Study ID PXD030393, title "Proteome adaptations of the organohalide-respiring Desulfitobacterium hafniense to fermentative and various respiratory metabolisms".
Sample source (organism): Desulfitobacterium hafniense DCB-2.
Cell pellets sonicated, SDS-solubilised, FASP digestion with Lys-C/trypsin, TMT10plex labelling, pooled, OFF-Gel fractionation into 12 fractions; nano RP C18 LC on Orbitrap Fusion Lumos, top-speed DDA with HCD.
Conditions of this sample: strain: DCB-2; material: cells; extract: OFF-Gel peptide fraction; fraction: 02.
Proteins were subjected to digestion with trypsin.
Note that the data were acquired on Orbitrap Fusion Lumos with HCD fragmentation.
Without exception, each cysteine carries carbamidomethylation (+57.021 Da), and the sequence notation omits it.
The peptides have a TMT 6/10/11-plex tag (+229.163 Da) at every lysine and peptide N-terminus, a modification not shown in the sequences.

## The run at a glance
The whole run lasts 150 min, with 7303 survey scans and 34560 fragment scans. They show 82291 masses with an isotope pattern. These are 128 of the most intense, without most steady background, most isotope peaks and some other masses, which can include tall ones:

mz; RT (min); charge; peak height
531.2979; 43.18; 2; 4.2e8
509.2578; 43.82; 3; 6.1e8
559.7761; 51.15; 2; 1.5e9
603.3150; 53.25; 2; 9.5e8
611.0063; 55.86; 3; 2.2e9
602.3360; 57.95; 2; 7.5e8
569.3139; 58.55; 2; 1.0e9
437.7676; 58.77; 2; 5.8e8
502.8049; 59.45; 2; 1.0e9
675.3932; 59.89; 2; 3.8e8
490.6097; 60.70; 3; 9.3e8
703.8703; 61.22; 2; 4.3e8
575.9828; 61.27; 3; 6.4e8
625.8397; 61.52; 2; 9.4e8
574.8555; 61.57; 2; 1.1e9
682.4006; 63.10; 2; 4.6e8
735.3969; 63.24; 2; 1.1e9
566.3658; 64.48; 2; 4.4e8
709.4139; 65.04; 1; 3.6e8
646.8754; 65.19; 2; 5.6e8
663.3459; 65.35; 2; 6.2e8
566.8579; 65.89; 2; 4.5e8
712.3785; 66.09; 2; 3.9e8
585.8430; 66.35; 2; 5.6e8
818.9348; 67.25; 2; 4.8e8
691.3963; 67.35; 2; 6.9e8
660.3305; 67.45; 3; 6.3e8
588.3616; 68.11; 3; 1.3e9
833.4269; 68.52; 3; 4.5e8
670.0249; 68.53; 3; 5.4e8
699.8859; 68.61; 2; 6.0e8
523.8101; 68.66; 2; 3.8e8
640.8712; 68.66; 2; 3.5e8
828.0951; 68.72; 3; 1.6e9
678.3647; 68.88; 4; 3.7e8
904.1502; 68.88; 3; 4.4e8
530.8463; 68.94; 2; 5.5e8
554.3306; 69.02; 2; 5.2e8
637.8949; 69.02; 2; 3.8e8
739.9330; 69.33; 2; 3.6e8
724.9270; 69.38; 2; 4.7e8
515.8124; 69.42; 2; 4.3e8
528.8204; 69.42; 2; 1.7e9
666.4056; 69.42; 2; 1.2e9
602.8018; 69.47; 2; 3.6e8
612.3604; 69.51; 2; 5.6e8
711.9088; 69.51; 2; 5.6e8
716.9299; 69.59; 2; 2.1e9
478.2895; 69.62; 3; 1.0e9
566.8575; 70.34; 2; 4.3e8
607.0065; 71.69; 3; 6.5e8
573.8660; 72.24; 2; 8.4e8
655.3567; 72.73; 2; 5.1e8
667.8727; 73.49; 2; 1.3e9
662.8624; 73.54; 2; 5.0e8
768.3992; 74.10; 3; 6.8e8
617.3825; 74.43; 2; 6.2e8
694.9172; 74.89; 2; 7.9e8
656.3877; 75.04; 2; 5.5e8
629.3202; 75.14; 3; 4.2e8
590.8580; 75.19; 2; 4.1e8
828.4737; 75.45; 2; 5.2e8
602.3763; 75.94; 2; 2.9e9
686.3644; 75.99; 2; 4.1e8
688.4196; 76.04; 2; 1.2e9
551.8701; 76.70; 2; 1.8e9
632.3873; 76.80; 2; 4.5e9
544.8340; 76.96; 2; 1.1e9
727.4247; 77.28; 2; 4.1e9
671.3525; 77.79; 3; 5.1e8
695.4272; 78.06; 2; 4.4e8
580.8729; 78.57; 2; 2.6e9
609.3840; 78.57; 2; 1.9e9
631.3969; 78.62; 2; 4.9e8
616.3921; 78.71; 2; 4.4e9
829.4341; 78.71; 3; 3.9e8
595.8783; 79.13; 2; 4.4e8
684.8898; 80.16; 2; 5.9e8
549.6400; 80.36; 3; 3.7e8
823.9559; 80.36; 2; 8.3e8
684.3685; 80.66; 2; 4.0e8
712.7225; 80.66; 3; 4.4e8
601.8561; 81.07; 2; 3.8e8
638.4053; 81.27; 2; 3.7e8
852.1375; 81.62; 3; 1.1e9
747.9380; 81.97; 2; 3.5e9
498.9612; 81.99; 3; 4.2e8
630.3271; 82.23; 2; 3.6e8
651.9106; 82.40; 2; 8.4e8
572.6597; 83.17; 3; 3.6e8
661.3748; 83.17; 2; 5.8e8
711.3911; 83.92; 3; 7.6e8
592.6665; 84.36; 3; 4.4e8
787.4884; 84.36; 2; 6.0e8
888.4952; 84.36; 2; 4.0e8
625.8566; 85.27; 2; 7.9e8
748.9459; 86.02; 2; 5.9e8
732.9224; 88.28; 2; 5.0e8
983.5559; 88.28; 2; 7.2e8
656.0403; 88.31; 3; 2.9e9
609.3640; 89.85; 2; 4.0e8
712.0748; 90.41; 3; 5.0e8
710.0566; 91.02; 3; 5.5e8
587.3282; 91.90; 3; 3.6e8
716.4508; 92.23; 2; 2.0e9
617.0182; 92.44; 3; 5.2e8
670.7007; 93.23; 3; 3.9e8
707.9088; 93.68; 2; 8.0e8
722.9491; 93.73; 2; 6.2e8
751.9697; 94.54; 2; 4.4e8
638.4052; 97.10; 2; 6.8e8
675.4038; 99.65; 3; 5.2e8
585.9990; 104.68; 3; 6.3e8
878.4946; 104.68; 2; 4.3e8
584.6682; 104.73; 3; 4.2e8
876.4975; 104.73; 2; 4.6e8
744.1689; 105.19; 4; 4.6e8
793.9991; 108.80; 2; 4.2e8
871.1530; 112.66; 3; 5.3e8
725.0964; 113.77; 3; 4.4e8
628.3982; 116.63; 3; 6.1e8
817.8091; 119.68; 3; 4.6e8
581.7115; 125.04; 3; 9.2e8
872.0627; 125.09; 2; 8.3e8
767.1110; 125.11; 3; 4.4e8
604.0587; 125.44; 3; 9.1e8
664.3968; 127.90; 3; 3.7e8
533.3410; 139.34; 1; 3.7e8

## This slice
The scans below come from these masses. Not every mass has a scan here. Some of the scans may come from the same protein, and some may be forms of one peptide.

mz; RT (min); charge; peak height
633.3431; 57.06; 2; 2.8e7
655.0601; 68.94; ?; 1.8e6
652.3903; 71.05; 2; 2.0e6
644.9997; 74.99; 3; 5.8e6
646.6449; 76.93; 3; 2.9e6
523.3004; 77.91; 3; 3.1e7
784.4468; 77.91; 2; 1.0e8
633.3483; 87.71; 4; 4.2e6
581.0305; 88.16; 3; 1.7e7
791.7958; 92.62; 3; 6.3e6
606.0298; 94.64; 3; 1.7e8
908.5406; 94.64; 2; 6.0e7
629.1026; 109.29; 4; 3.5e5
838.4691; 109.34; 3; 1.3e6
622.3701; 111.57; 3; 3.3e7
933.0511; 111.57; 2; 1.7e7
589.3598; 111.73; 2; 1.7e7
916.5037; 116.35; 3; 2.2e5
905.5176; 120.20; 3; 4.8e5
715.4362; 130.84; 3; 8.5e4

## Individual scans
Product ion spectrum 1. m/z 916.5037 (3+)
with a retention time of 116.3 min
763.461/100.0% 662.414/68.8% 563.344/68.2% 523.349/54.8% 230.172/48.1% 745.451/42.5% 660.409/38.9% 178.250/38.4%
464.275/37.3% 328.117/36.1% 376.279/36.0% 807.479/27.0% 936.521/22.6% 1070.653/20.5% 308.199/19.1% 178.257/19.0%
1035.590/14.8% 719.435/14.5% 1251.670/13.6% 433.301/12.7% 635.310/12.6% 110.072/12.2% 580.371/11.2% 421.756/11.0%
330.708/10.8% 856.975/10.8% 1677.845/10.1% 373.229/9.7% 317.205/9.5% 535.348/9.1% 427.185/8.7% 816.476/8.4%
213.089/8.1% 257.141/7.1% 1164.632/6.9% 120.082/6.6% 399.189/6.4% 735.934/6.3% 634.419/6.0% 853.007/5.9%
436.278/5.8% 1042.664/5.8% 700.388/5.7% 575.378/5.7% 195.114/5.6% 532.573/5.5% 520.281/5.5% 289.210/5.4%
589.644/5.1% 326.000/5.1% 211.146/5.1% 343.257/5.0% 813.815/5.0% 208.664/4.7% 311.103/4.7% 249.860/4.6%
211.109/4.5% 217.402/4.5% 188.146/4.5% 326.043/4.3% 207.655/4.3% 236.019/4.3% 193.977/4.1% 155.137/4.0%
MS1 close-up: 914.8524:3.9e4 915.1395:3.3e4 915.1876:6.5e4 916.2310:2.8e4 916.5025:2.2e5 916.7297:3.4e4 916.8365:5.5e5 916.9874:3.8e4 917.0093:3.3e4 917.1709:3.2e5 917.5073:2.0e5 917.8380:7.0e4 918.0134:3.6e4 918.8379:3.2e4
Annotated peaks: 376.279 (y1), 523.349 (y2), 660.409 (y3), 330.708 (y3²⁺), 807.479 (y4), 936.521 (y5), 1035.590 (y6), 1164.632 (y7), 1251.670 (y8), 1677.845 (y12), 317.205 (b1), 464.275 (b2), 563.344 (b3), 662.414 (b4), 763.461 (b5), 1070.653 (b8), 745.451 (b5-H2O), 289.210 (a1), 436.278 (a2), 535.348 (a3), 634.419 (a4), 1042.664 (a8), 195.114 (internal PP), 211.146 (internal PL), 213.089 (internal PD), 308.199 (internal PPL), 328.117 (internal PDD), 427.185 (internal PDDV), 520.281 (internal PPLPD), 635.310 (internal PPLPDD), 110.072 (imm(H)), 120.082 (imm(F)), 230.172 (whole tag)
First choice: SFVVTPPLPDDVSEVEFHFK (almost certain, 99%)

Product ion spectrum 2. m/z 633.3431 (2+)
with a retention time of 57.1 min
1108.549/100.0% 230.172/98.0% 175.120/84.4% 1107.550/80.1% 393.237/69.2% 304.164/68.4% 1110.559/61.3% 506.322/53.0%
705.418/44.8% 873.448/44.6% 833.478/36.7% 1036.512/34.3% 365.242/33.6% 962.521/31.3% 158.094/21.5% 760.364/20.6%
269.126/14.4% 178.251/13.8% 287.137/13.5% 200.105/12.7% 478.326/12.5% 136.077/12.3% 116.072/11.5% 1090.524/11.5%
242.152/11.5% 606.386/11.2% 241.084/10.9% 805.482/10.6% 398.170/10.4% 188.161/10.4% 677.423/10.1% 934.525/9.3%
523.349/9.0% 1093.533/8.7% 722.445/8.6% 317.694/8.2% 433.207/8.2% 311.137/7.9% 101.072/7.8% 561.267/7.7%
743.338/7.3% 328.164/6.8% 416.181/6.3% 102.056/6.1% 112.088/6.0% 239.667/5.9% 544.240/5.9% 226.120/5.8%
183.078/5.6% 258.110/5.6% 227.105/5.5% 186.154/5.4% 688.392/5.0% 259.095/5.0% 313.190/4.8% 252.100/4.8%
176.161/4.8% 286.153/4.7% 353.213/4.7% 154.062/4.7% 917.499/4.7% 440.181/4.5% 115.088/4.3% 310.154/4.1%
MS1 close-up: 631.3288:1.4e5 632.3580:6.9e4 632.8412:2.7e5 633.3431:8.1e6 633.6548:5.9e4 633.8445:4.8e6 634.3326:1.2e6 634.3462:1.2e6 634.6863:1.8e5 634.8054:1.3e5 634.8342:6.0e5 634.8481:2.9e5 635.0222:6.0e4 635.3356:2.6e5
Annotated peaks: 175.120 (y1), 304.164 (y2), 433.207 (y3), 561.267 (y4), 760.364 (y6), 873.448 (y7), 393.237 (b1), 506.322 (b2), 705.418 (b4), 833.478 (b5), 962.521 (b6), 158.094 (y1-NH3), 286.153 (y2-H2O), 287.137 (y2-NH3), 416.181 (y3-NH3), 544.240 (y4-NH3), 743.338 (y6-NH3), 688.392 (b4-NH3), 365.242 (a1), 478.326 (a2), 606.386 (a3), 677.423 (a4), 805.482 (a5), 934.525 (a6), 200.105 (internal QA), 241.084 (internal EE-H2O), 242.152 (internal IQ), 258.110 (internal QE), 259.095 (internal EE), 313.190 (internal IQA), 328.164 (internal QAQ), 101.072 (imm(Q)), 102.056 (imm(E)), 112.088 (imm(R-NH3)), 136.077 (imm(Y)), 230.172 (whole tag)
First choice: YIQAQEER (almost certain, 99%)

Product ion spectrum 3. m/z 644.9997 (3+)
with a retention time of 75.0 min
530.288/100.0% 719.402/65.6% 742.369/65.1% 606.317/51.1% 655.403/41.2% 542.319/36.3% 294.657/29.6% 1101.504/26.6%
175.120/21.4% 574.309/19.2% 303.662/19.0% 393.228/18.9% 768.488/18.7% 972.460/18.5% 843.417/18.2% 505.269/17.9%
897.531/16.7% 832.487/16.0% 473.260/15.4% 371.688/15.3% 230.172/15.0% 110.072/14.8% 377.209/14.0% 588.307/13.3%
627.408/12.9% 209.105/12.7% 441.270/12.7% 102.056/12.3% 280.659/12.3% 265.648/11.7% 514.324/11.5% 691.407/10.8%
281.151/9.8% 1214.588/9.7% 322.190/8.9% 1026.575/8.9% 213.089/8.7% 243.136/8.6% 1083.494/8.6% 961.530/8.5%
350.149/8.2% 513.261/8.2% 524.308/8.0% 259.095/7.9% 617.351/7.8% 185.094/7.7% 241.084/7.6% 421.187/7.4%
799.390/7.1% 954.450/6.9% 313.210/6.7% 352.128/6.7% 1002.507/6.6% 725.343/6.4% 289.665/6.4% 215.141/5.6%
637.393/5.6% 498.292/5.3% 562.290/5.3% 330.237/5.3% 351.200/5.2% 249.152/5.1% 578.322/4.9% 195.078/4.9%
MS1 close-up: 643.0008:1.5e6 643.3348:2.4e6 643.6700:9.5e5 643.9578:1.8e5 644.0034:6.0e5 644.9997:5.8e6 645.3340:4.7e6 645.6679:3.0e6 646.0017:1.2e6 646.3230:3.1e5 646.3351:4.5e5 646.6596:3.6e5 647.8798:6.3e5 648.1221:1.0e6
Annotated peaks: 175.120 (y1), 322.190 (y2), 393.228 (y3), 530.288 (y4), 265.648 (y4²⁺), 742.369 (y6), 371.688 (y6²⁺), 843.417 (y7), 972.460 (y8), 1101.504 (y9), 1214.588 (y10), 377.209 (b1), 505.269 (b2), 606.317 (b3), 719.402 (b4), 832.487 (b5), 961.530 (b6), 513.261 (y4-NH3), 725.343 (y6-NH3), 954.450 (y8-H2O), 1083.494 (y9-H2O), 441.270 (b2-CH4SO), 542.319 (b3-CH4SO), 588.307 (b3-H2O), 655.403 (b4-CH4SO), 768.488 (b5-CH4SO), 897.531 (b6-CH4SO), 1026.575 (b7-CH4SO), 578.322 (a3), 691.407 (a4), 185.094 (internal PD-CO), 209.105 (internal HA), 213.089 (internal PD), 215.141 (internal TL), 241.084 (internal EE-H2O), 243.136 (internal IE), 259.095 (internal EE), 350.149 (internal PDH), 421.187 (internal PDHA), 102.056 (imm(E)), 110.072 (imm(H)), 230.172 (whole tag)
First choice: M[Oxidation]QTLIEETPDHAFR (almost certain, 99%)

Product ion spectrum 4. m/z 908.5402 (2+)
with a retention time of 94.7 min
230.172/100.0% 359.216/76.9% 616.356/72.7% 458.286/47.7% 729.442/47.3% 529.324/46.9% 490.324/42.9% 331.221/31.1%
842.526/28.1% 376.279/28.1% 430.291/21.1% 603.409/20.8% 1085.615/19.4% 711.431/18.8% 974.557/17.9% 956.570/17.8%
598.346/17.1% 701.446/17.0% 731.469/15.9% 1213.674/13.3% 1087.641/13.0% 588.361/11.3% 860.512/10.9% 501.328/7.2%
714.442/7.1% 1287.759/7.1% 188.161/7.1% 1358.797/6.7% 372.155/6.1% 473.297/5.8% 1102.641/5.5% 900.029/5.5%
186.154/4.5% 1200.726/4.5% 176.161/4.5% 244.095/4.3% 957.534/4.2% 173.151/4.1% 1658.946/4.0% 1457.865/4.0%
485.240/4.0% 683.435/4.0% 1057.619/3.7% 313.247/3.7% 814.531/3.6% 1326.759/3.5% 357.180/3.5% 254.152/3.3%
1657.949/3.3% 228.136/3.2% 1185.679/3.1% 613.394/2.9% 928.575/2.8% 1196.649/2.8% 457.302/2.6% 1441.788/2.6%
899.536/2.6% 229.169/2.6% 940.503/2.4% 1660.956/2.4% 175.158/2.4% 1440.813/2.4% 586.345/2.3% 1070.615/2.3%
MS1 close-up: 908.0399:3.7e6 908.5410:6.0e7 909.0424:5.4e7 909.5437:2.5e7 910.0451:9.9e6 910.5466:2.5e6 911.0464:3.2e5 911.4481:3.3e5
Annotated peaks: 376.279 (y1), 490.324 (y2), 603.409 (y3), 731.469 (y4), 860.512 (y5), 974.557 (y6), 1087.641 (y7), 1200.726 (y8), 1287.759 (y9), 1358.797 (y10), 1457.865 (y11), 359.216 (b1), 458.286 (b2), 529.324 (b3), 616.356 (b4), 729.442 (b5), 842.526 (b6), 956.570 (b7), 1085.615 (b8), 1213.674 (b9), 1326.759 (b10), 1440.813 (b11), 473.297 (y2-NH3), 714.442 (y4-NH3), 957.534 (y6-NH3), 1070.615 (y7-NH3), 598.346 (b4-H2O), 711.431 (b5-H2O), 1196.649 (b9-NH3), 331.221 (a1), 430.291 (a2), 501.328 (a3), 588.361 (a4), 701.446 (a5), 814.531 (a6), 928.575 (a7), 1057.619 (a8), 1185.679 (a9), 899.536 (p-H2O²⁺), 900.029 (p-NH3²⁺), 228.136 (internal LN), 244.095 (internal NE), 357.180 (internal LNE), 372.155 (internal NEQ), 485.240 (internal LNEQ), 230.172 (whole tag)
First choice: EVASLLNEQINK (almost certain, 99%)

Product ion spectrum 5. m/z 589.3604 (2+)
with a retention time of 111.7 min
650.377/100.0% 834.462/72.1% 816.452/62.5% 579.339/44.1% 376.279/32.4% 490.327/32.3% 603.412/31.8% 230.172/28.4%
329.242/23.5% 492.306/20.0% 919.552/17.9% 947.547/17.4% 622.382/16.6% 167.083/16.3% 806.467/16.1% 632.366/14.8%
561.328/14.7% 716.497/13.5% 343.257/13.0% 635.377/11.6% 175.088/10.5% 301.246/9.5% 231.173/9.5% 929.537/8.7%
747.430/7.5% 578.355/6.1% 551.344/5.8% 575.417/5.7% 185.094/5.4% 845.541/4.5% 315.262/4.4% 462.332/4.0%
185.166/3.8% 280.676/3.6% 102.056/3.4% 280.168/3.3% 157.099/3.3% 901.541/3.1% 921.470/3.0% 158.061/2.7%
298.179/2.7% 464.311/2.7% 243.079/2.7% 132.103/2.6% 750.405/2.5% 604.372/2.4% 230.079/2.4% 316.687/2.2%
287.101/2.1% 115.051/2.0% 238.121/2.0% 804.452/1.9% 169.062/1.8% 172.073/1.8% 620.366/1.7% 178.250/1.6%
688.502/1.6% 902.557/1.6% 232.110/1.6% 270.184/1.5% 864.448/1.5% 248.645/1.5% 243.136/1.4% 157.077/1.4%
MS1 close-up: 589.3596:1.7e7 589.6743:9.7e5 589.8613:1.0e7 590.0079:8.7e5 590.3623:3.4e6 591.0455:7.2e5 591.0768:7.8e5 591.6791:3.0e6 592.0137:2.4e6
Annotated peaks: 132.103 (y1), 231.173 (y2), 329.242 (b1), 492.306 (b2), 579.339 (b3), 650.377 (b4), 747.430 (b5), 834.462 (b6), 947.547 (b7), 561.328 (b3-H2O), 632.366 (b4-H2O), 816.452 (b6-H2O), 929.537 (b7-H2O), 301.246 (a1), 464.311 (a2), 551.344 (a3), 622.382 (a4), 806.467 (a6), 919.552 (a7), 157.099 (internal PS-CO), 167.083 (internal PS-H2O), 185.094 (internal PS), 280.168 (internal PSL-H2O), 298.179 (internal PSL), 230.172 (whole tag)
First choice: VYSAPSLVL (almost certain, 99%)

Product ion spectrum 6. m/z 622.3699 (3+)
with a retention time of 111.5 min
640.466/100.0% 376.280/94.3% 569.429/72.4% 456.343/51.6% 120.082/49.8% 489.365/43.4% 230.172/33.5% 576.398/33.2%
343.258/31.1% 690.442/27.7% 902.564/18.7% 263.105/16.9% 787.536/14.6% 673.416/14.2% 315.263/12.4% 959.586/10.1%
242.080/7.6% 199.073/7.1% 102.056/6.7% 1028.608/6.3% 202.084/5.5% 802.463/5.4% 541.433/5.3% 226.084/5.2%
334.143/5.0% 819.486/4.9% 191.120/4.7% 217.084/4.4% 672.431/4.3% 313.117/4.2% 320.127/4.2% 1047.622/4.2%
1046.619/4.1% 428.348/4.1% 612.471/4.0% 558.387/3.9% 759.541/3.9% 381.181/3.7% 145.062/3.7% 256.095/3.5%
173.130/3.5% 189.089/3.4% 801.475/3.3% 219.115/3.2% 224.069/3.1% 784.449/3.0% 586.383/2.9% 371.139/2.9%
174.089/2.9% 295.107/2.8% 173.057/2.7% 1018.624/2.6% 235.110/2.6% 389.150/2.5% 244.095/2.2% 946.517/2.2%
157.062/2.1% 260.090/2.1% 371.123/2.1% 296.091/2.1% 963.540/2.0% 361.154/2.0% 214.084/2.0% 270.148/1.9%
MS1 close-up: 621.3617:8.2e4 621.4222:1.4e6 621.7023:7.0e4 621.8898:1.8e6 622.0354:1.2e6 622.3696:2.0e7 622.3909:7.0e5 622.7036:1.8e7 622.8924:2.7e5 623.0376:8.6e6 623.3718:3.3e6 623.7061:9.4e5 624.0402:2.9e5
Annotated peaks: 376.280 (y1), 489.365 (y2), 576.398 (y3), 690.442 (y4), 819.486 (y5), 963.540 (y7), 343.258 (b1), 456.343 (b2), 569.429 (b3), 640.466 (b4), 787.536 (b5), 902.564 (b6), 959.586 (b7), 1046.619 (b8), 558.387 (y3-H2O), 672.431 (y4-H2O), 673.416 (y4-NH3), 801.475 (y5-H2O), 802.463 (y5-NH3), 946.517 (y7-NH3), 1028.608 (b8-H2O), 315.263 (a1), 428.348 (a2), 541.433 (a3), 612.471 (a4), 759.541 (a5), 1018.624 (a8), 145.062 (internal GS), 173.057 (internal DG), 174.089 (internal NS-CO), 189.089 (internal SE-CO), 191.120 (internal AF-CO), 199.073 (internal SE-H2O), 202.084 (internal NS), 217.084 (internal SE), 219.115 (internal AF), 226.084 (internal EN-H2O), 235.110 (internal FD-CO), 242.080 (internal DGS-H2O), 244.095 (internal EN), 260.090 (internal DGS), 263.105 (internal FD), 320.127 (internal FDG), 334.143 (internal AFD), 102.056 (imm(E)), 120.082 (imm(F)), 230.172 (whole tag), 1047.622 (b8 isotope)
First choice: ILLAFDGSENSLK (almost certain, 99%)

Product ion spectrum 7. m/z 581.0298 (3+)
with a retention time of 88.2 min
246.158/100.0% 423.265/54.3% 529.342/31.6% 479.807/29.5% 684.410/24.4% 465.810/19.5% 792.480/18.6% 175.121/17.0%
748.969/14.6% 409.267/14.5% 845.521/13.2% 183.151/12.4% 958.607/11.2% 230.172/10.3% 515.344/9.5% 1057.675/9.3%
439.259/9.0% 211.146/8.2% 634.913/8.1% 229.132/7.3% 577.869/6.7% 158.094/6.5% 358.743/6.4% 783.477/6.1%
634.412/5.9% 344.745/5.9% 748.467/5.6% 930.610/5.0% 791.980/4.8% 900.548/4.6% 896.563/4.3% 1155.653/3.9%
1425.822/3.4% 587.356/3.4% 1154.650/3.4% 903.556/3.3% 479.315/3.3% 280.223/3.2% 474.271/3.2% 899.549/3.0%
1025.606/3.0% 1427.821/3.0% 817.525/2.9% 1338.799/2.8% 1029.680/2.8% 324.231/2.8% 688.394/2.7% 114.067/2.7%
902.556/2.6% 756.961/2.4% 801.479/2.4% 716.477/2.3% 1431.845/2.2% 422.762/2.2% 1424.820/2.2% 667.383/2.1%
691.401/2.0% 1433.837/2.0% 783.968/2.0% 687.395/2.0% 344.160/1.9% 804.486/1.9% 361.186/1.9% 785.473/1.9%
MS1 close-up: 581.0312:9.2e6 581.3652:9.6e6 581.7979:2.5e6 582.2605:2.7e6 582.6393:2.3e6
Annotated peaks: 175.121 (y1), 246.158 (y2), 361.186 (y3), 474.271 (y4), 587.356 (y5), 684.410 (y6), 783.477 (y7), 896.563 (y8), 1025.606 (y9), 1154.650 (y10), 716.477 (b2), 358.743 (b2²⁺), 845.521 (b3), 423.265 (b3²⁺), 958.607 (b4), 479.807 (b4²⁺), 1057.675 (b5), 529.342 (b5²⁺), 577.869 (b6²⁺), 634.412 (b7²⁺), 748.467 (b9²⁺), 158.094 (y1-NH3), 229.132 (y2-NH3), 344.160 (y3-NH3), 667.383 (y6-NH3), 817.525 (a3), 930.610 (a4), 1029.680 (a5), 183.151 (internal PI-CO), 211.146 (internal PI), 324.231 (internal PIL), 439.259 (internal EIVP), 230.172 (whole tag), 634.913 (b7²⁺ isotope), 1155.653 (y10 isotope)
First choice: KEEIVPILDAR (almost certain, 99%)

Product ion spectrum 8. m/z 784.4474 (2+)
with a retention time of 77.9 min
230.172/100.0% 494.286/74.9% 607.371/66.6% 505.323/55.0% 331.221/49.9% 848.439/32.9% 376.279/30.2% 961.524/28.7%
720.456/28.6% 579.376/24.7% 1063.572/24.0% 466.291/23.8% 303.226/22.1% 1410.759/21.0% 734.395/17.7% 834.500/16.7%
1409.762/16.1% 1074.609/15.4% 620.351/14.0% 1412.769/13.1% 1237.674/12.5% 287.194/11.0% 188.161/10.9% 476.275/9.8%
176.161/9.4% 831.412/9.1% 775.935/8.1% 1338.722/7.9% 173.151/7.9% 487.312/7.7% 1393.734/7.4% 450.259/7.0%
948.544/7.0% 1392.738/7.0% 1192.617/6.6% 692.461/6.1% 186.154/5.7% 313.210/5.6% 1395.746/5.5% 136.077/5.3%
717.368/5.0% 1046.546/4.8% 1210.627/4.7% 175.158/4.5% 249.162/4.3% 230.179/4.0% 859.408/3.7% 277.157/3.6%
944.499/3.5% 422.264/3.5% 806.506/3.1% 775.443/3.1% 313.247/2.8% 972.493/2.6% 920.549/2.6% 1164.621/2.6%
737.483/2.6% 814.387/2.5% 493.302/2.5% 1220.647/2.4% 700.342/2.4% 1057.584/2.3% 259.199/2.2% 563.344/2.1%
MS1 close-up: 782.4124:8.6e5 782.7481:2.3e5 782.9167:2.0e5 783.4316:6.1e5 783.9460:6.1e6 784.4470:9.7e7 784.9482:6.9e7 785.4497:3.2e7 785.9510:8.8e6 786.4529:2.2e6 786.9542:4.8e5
Annotated peaks: 376.279 (y1), 505.323 (y2), 620.351 (y3), 734.395 (y4), 848.439 (y5), 961.524 (y6), 1074.609 (y7), 1237.674 (y8), 331.221 (b1), 494.286 (b2), 607.371 (b3), 720.456 (b4), 834.500 (b5), 948.544 (b6), 1063.572 (b7), 1192.617 (b8), 487.312 (y2-H2O), 717.368 (y4-NH3), 831.412 (y5-NH3), 944.499 (y6-NH3), 1057.584 (y7-NH3), 1220.647 (y8-NH3), 476.275 (b2-H2O), 1046.546 (b7-NH3), 303.226 (a1), 466.291 (a2), 579.376 (a3), 692.461 (a4), 806.506 (a5), 920.549 (a6), 1164.621 (a8), 775.443 (p-H2O²⁺), 775.935 (p-NH3²⁺), 249.162 (internal YL-CO), 277.157 (internal YL), 136.077 (imm(Y)), 230.172 (whole tag)
First choice: TYLLNNDEK (almost certain, 99%)

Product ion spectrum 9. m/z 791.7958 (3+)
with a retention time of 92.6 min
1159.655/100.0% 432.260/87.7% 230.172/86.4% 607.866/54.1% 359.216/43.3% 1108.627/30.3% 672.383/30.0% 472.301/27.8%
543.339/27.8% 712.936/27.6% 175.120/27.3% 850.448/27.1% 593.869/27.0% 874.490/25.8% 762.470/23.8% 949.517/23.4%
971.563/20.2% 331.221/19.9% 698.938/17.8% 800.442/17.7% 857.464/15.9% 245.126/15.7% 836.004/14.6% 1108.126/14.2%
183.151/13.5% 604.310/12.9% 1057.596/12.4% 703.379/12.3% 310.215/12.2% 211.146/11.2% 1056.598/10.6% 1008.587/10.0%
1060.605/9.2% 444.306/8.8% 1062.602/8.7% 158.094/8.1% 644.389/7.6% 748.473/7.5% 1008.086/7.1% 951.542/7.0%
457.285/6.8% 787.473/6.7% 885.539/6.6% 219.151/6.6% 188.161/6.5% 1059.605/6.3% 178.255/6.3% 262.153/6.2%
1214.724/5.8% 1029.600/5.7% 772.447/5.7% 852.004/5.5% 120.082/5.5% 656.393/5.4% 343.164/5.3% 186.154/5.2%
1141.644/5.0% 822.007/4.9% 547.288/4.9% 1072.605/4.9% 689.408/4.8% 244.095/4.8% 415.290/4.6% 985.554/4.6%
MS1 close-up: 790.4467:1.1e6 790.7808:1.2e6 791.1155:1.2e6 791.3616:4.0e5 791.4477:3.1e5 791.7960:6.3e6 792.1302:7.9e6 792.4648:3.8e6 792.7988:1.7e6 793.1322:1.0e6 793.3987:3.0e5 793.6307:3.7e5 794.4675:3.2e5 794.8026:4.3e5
Annotated peaks: 175.120 (y1), 262.153 (y2), 432.260 (y4), 547.288 (y5), 604.310 (y6), 703.379 (y7), 850.448 (y8), 949.517 (y9), 1062.602 (y10), 1159.655 (y11), 787.473 (y13²⁺), 951.542 (y16²⁺), 1008.086 (y17²⁺), 359.216 (b1), 472.301 (b2), 543.339 (b3), 672.383 (b4), 800.442 (b5), 857.464 (b6), 1214.724 (b7), 607.866 (b7²⁺), 656.393 (b8²⁺), 712.936 (b9²⁺), 762.470 (b10²⁺), 836.004 (b11²⁺), 885.539 (b12²⁺), 971.563 (b14²⁺), 158.094 (y1-NH3), 245.126 (y2-NH3), 1141.644 (y11-H2O), 331.221 (a1), 444.306 (a2), 644.389 (a4), 772.447 (a5), 183.151 (internal PI-CO), 211.146 (internal PI), 244.095 (internal GDA), 310.215 (internal PIV), 343.164 (internal VGDA), 415.290 (internal GK), 457.285 (internal PIVF), 120.082 (imm(F)), 230.172 (whole tag), 1008.587 (y17²⁺ isotope)
First choice: ELAEQGKPIVFVGDAVSR (almost certain, 99%)

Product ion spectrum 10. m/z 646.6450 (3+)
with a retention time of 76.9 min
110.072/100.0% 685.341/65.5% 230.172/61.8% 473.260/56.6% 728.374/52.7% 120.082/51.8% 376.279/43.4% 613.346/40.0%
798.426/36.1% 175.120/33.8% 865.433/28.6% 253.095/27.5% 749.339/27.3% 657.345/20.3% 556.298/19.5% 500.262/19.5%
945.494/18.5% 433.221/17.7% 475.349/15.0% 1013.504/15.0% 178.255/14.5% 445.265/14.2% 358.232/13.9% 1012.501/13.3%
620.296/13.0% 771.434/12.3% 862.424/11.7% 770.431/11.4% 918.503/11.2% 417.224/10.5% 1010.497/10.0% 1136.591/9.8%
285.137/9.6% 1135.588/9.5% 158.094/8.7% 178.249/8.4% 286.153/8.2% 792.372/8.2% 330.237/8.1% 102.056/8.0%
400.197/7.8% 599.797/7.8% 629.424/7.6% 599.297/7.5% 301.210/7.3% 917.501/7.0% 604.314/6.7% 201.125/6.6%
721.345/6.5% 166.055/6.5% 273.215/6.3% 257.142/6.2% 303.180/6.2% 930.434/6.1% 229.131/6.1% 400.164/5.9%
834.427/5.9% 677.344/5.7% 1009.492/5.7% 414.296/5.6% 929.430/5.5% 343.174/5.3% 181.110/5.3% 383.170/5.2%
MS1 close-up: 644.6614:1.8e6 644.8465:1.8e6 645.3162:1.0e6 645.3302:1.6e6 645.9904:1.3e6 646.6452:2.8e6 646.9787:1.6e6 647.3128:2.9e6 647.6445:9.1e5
Annotated peaks: 175.120 (y1), 303.180 (y2), 417.224 (y3), 677.344 (y5), 792.372 (y6), 929.430 (y7), 358.232 (b1), 473.260 (b2), 620.296 (b3), 749.339 (b4), 862.424 (b5), 1009.492 (b6), 158.094 (y1-NH3), 286.153 (y2-NH3), 400.197 (y3-NH3), 500.262 (y4-CH4SO), 613.346 (y5-CH4SO), 728.374 (y6-CH4SO), 865.433 (y7-CH4SO), 1012.501 (y8-CH4SO), 556.298 (b3-CH4SO), 685.341 (b4-CH4SO), 798.426 (b5-CH4SO), 945.494 (b6-CH4SO), 330.237 (a1), 445.265 (a2), 721.345 (a4), 834.427 (a5), 400.164 (internal FHD), 102.056 (imm(E)), 110.072 (imm(H)), 120.082 (imm(F)), 230.172 (whole tag), 930.434 (y7 isotope), 1013.504 (y8-CH4SO isotope)
First choice: QDM[Oxidation]ELFHDLM[Oxidation]NQR (almost certain, 99%)

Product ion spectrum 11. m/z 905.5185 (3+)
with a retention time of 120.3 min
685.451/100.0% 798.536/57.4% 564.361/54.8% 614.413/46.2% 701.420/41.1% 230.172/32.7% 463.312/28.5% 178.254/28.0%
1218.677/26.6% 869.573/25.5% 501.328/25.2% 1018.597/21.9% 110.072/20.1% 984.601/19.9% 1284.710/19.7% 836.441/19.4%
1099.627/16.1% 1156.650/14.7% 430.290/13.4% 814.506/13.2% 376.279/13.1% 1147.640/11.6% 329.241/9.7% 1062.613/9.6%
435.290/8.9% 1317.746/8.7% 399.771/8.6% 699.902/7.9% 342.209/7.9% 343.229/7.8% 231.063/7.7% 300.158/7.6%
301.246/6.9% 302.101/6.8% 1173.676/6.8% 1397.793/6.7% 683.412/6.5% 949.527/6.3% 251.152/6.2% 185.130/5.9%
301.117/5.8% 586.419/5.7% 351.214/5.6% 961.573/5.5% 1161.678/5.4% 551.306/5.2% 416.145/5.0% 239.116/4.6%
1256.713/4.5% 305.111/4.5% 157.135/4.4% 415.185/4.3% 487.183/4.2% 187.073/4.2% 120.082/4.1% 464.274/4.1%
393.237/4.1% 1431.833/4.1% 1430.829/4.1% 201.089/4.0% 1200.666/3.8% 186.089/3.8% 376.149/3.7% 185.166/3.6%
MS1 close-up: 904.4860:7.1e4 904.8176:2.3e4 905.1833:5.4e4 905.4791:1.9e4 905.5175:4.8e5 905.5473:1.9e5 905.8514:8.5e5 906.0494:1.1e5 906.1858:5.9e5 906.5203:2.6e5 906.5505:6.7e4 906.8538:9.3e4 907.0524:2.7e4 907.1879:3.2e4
Annotated peaks: 376.279 (y1), 463.312 (y2), 564.361 (y3), 701.420 (y4), 351.214 (y4²⁺), 814.506 (y5), 961.573 (y6), 1018.597 (y7), 1147.640 (y8), 1218.677 (y9), 1317.746 (y10), 1430.829 (y11), 329.241 (b1), 430.290 (b2), 501.328 (b3), 614.413 (b4), 685.451 (b5), 798.536 (b6), 869.573 (b7), 984.601 (b8), 1099.627 (b9), 1156.650 (b10), 1284.710 (b11), 1397.793 (b12), 683.412 (y4-H2O), 342.209 (y4-H2O²⁺), 1200.666 (y9-H2O), 301.246 (a1), 586.419 (a4), 1256.713 (a11), 157.135 (internal AL-CO), 185.130 (internal AL), 186.089 (internal GQ), 187.073 (internal AD), 201.089 (internal AE), 231.063 (internal DD), 239.116 (internal HT), 251.152 (internal LH), 300.158 (internal LAD), 301.117 (internal DGQ), 302.101 (internal ADD), 415.185 (internal LADD), 416.145 (internal DDGQ), 110.072 (imm(H)), 120.082 (imm(F)), 230.172 (whole tag), 1431.833 (y11 isotope)
First choice: VTALALADDGQLVAEGFLHTSK (almost certain, 99%)

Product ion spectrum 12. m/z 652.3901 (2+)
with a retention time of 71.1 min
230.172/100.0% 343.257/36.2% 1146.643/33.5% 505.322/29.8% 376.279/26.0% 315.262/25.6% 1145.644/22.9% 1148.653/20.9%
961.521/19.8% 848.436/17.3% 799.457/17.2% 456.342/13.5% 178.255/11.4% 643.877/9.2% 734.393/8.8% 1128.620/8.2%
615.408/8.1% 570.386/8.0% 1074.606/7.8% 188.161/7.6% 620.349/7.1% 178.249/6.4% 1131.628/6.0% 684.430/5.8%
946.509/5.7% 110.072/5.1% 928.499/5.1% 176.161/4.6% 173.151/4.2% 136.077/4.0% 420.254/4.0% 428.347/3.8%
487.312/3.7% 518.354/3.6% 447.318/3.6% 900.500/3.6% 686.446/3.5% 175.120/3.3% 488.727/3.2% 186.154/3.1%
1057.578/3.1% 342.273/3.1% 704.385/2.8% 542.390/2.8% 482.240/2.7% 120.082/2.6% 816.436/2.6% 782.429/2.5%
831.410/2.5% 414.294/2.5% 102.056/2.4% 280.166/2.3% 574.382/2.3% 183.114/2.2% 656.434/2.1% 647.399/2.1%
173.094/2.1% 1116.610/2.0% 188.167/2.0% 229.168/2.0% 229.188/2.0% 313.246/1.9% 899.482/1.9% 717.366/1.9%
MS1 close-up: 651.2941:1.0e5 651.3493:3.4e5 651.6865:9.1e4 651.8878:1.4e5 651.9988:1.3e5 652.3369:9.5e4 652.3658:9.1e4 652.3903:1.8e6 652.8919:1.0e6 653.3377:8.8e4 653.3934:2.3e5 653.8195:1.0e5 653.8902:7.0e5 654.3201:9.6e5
Compared with scan 8, the neutral mass is about 264.11 Da lighter. The peaks in common include scan 8's y1, y2, y3, y4, y5 and y6. Moved by the same mass: that scan's b3 to 343.257 (b1 here), b4 to 456.342 (b2 here), b5 to 570.386 (b3 here), b6 to 684.430 (b4 here), b7 to 799.457 (b5 here).
Annotated peaks: 376.279 (y1), 505.322 (y2), 620.349 (y3), 734.393 (y4), 848.436 (y5), 961.521 (y6), 343.257 (b1), 456.342 (b2), 570.386 (b3), 684.430 (b4), 799.457 (b5), 928.499 (b6), 487.312 (y2-H2O), 717.366 (y4-NH3), 831.410 (y5-NH3), 782.429 (b5-NH3), 315.262 (a1), 428.347 (a2), 542.390 (a3), 656.434 (a4), 900.500 (a6), 643.877 (p-NH3²⁺), 102.056 (imm(E)), 230.172 (whole tag)
First choice: LLNNDEK (almost certain, 99%)

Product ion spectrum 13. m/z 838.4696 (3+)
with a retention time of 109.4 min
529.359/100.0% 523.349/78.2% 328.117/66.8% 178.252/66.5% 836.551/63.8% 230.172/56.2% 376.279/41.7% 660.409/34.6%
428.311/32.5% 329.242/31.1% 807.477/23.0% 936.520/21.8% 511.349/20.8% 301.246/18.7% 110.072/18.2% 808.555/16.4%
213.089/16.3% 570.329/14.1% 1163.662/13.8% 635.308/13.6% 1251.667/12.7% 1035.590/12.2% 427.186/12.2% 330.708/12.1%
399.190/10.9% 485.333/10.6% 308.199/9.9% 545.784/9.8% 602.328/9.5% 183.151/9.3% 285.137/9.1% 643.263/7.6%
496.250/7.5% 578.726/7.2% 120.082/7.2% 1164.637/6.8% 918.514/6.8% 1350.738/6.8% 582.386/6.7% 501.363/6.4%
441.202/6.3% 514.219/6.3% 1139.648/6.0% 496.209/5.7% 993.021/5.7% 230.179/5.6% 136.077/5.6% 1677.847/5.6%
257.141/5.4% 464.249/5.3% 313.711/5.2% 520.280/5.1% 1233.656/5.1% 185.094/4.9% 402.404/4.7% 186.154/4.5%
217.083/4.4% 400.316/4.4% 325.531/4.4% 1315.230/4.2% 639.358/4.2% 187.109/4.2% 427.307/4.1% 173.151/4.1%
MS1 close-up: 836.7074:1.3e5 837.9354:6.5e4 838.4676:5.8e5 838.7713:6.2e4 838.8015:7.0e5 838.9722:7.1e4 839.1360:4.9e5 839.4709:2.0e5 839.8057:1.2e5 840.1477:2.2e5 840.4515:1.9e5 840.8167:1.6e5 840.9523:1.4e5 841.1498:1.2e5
Compared with scan 1, this peptide measures about 234.10 Da lighter. The peaks in common include scan 1's y3, y3²⁺, y4, y5, y6, y7, y8 and y12. Moved by the same mass: scan 1's b3 to 329.242 (b1 here), b4 to 428.311 (b2 here), b5 to 529.359 (b3 here), b8 to 836.551 (b6 here).
Annotated peaks: 376.279 (y1), 523.349 (y2), 660.409 (y3), 330.708 (y3²⁺), 807.477 (y4), 936.520 (y5), 1035.590 (y6), 1164.637 (y7), 1251.667 (y8), 1350.738 (y9), 1677.847 (y12), 993.021 (y15²⁺), 329.242 (b1), 428.311 (b2), 529.359 (b3), 836.551 (b6), 1163.662 (b9), 918.514 (y5-H2O), 1233.656 (y8-H2O), 511.349 (b3-H2O), 301.246 (a1), 400.316 (a2), 501.363 (a3), 808.555 (a6), 185.094 (internal PD-CO), 187.109 (internal VS), 213.089 (internal PD), 217.083 (internal SE), 257.141 (internal FH-CO), 285.137 (internal FH), 308.199 (internal PPL), 328.117 (internal PDD), 427.186 (internal PDDV), 441.202 (internal LPDD), 514.219 (internal PDDVS), 520.280 (internal PPLPD), 635.308 (internal PPLPDD), 643.263 (internal PDDVSE), 110.072 (imm(H)), 120.082 (imm(F)), 230.172 (whole tag)
First choice: VVTPPLPDDVSEVEFHFK (almost certain, 99%)

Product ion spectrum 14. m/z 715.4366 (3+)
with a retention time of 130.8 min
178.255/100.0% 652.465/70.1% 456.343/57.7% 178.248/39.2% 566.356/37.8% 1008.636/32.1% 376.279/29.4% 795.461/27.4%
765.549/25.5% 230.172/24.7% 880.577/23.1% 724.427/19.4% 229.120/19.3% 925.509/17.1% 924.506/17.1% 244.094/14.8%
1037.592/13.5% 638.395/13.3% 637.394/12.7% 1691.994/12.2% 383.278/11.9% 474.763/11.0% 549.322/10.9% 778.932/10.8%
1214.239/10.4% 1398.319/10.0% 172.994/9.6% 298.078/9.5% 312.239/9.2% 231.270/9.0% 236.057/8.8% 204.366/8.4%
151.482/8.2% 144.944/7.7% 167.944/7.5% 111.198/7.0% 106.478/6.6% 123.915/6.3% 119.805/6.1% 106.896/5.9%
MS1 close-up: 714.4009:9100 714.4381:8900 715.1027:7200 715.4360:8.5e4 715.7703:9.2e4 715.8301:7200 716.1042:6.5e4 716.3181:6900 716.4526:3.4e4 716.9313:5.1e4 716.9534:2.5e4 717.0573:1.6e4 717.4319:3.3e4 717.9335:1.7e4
Annotated peaks: 376.279 (y1), 566.356 (y2), 637.394 (y3), 724.427 (y4), 795.461 (y5), 924.506 (y6), 1037.592 (y7), 456.343 (b2), 652.465 (b4), 765.549 (b5), 880.577 (b6), 1008.636 (b7), 549.322 (y2-NH3), 229.120 (internal LD), 244.094 (internal DQ), 230.172 (whole tag), 925.509 (y6 isotope)
First choice: LIPVLDQVLEASAW[Trp->Kynurenin]K (highly likely, 90%)

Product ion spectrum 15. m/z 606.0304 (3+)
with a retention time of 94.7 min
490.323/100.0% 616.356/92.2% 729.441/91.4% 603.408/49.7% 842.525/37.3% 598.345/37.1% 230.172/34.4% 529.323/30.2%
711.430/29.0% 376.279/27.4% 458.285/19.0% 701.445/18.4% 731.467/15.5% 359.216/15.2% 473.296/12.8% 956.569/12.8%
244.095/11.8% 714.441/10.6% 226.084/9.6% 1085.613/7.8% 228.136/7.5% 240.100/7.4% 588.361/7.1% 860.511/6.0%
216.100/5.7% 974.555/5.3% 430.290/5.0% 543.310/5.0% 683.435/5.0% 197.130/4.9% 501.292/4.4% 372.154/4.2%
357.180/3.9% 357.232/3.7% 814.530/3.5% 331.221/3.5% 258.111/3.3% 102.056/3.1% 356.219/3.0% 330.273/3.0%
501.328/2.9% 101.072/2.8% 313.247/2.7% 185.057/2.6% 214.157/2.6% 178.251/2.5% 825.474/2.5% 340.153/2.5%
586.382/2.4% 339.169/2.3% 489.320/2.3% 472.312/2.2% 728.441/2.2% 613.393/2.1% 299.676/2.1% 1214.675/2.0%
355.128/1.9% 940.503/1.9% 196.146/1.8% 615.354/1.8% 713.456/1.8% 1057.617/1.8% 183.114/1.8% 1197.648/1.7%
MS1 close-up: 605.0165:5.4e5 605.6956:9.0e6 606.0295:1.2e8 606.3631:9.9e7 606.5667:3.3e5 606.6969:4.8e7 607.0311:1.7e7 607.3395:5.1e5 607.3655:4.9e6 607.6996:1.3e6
The same neutral mass as scan 4, at another charge and at about the same time. Recurring here: scan 4's b7, b8, y1, y2, y3, y4, y5 and y6.
Annotated peaks: 376.279 (y1), 490.323 (y2), 603.408 (y3), 731.467 (y4), 860.511 (y5), 974.555 (y6), 359.216 (b1), 458.285 (b2), 529.323 (b3), 616.356 (b4), 729.441 (b5), 842.525 (b6), 956.569 (b7), 1085.613 (b8), 472.312 (y2-H2O), 473.296 (y2-NH3), 586.382 (y3-NH3), 713.456 (y4-H2O), 714.441 (y4-NH3), 598.345 (b4-H2O), 711.430 (b5-H2O), 331.221 (a1), 430.290 (a2), 501.328 (a3), 588.361 (a4), 701.445 (a5), 814.530 (a6), 1057.617 (a8), 216.100 (internal NE-CO), 226.084 (internal NE-H2O), 228.136 (internal LN), 240.100 (internal EQ-H2O), 244.095 (internal NE), 258.111 (internal EQ), 339.169 (internal LNE-H2O), 357.180 (internal LNE), 372.154 (internal NEQ), 101.072 (imm(Q)), 102.056 (imm(E)), 230.172 (whole tag)
First choice: EVASLLNEQINK (almost certain, 99%)

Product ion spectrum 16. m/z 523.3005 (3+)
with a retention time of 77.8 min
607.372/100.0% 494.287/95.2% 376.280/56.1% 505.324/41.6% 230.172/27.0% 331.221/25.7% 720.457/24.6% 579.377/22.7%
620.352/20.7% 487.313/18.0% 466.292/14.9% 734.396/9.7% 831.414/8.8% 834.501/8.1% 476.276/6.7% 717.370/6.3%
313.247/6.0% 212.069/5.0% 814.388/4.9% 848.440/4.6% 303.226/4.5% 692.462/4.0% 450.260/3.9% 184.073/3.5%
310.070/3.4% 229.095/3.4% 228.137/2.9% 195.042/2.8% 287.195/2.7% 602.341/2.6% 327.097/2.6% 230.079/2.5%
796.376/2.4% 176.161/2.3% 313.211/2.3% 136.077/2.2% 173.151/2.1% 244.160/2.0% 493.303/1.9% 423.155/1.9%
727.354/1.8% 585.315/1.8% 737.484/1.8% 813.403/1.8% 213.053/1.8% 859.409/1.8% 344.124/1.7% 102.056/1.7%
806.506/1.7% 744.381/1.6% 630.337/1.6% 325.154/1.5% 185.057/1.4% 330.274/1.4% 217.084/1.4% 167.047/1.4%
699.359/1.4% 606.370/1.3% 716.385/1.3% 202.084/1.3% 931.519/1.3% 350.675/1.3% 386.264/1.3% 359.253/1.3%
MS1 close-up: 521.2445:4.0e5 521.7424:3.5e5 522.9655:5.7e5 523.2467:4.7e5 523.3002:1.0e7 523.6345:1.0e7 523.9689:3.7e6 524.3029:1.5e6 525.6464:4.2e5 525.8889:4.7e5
Same neutral mass as scan 8, in a different charge state and at about the same time. Recurring here: that scan's b3, b4, b5, y1, y2, y3, y4 and y5.
Annotated peaks: 376.280 (y1), 505.324 (y2), 620.352 (y3), 734.396 (y4), 848.440 (y5), 331.221 (b1), 494.287 (b2), 607.372 (b3), 720.457 (b4), 834.501 (b5), 359.253 (y1-NH3), 487.313 (y2-H2O), 244.160 (y2-H2O²⁺), 602.341 (y3-H2O), 716.385 (y4-H2O), 717.370 (y4-NH3), 831.414 (y5-NH3), 476.276 (b2-H2O), 931.519 (b6-NH3), 303.226 (a1), 466.292 (a2), 579.377 (a3), 692.462 (a4), 806.506 (a5), 202.084 (internal ND-CO), 228.137 (internal LN), 229.095 (internal NN), 230.079 (internal ND), 344.124 (internal NND), 102.056 (imm(E)), 136.077 (imm(Y)), 230.172 (whole tag)
First choice: TYLLNNDEK (almost certain, 99%)

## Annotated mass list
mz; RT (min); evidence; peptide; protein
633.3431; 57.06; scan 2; YIQAQEER; Ferritin (B8FST0)
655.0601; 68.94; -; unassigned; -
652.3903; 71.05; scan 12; LLNNDEK; Ferritin (B8FST0)
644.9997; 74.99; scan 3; M[Oxidation]QTLIEETPDHAFR; Flagellar protein FliT (B8FTS8)
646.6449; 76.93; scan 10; QDM[Oxidation]ELFHDLM[Oxidation]NQR; Flagellar protein FliT (B8FTS8)
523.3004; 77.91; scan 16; TYLLNNDEK; Ferritin (B8FST0)
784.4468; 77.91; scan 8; TYLLNNDEK; Ferritin (B8FST0)
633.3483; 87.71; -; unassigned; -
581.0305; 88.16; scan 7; KEEIVPILDAR; Peptidase M22 glycoprotease (B8G2C9)
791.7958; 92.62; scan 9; ELAEQGKPIVFVGDAVSR; Peptidase M22 glycoprotease (B8G2C9)
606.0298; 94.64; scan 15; EVASLLNEQINK; Ferritin (B8FST0)
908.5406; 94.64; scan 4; EVASLLNEQINK; Ferritin (B8FST0)
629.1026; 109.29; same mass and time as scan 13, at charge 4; VVTPPLPDDVSEVEFHFK; Uncharacterized protein (B8FVT7)
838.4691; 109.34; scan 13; VVTPPLPDDVSEVEFHFK; Uncharacterized protein (B8FVT7)
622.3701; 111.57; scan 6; ILLAFDGSENSLK; UspA domain protein (B8FXL6)
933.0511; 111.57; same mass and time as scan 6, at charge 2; ILLAFDGSENSLK; UspA domain protein (B8FXL6)
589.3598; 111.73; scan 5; VYSAPSLVL; Ferritin (B8FST0)
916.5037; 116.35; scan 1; SFVVTPPLPDDVSEVEFHFK; Uncharacterized protein (B8FVT7)
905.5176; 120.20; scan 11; VTALALADDGQLVAEGFLHTSK; Peptidase M22 glycoprotease (B8G2C9)
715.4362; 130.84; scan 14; LIPVLDQVLEASAW[Trp->Kynurenin]K; Peptidase M22 glycoprotease (B8G2C9)

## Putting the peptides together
- Scans 1 and 13: 2 peptides of Uncharacterized protein (Dhaf_0658, B8FVT7). These scans cover residues 160-179 of its 200 residues.
- Scans 2, 4, 5, 8, 12, 15 and 16: 5 peptides of Ferritin (Dhaf_2260, B8FST0). These scans cover residues 5-16, 44-51, 59-67 and 162-170 of its 170 residues.
- Scans 3 and 10: 2 peptides of Flagellar protein FliT (Dhaf_4162, B8FTS8). These scans cover residues 27-39 and 42-55 of its 110 residues.
- Scans 7, 9, 11 and 14: 4 peptides of Peptidase M22 glycoprotease (Dhaf_1391, B8G2C9). These scans cover residues 12-33, 39-53, 107-117 and 152-169 of its 238 residues.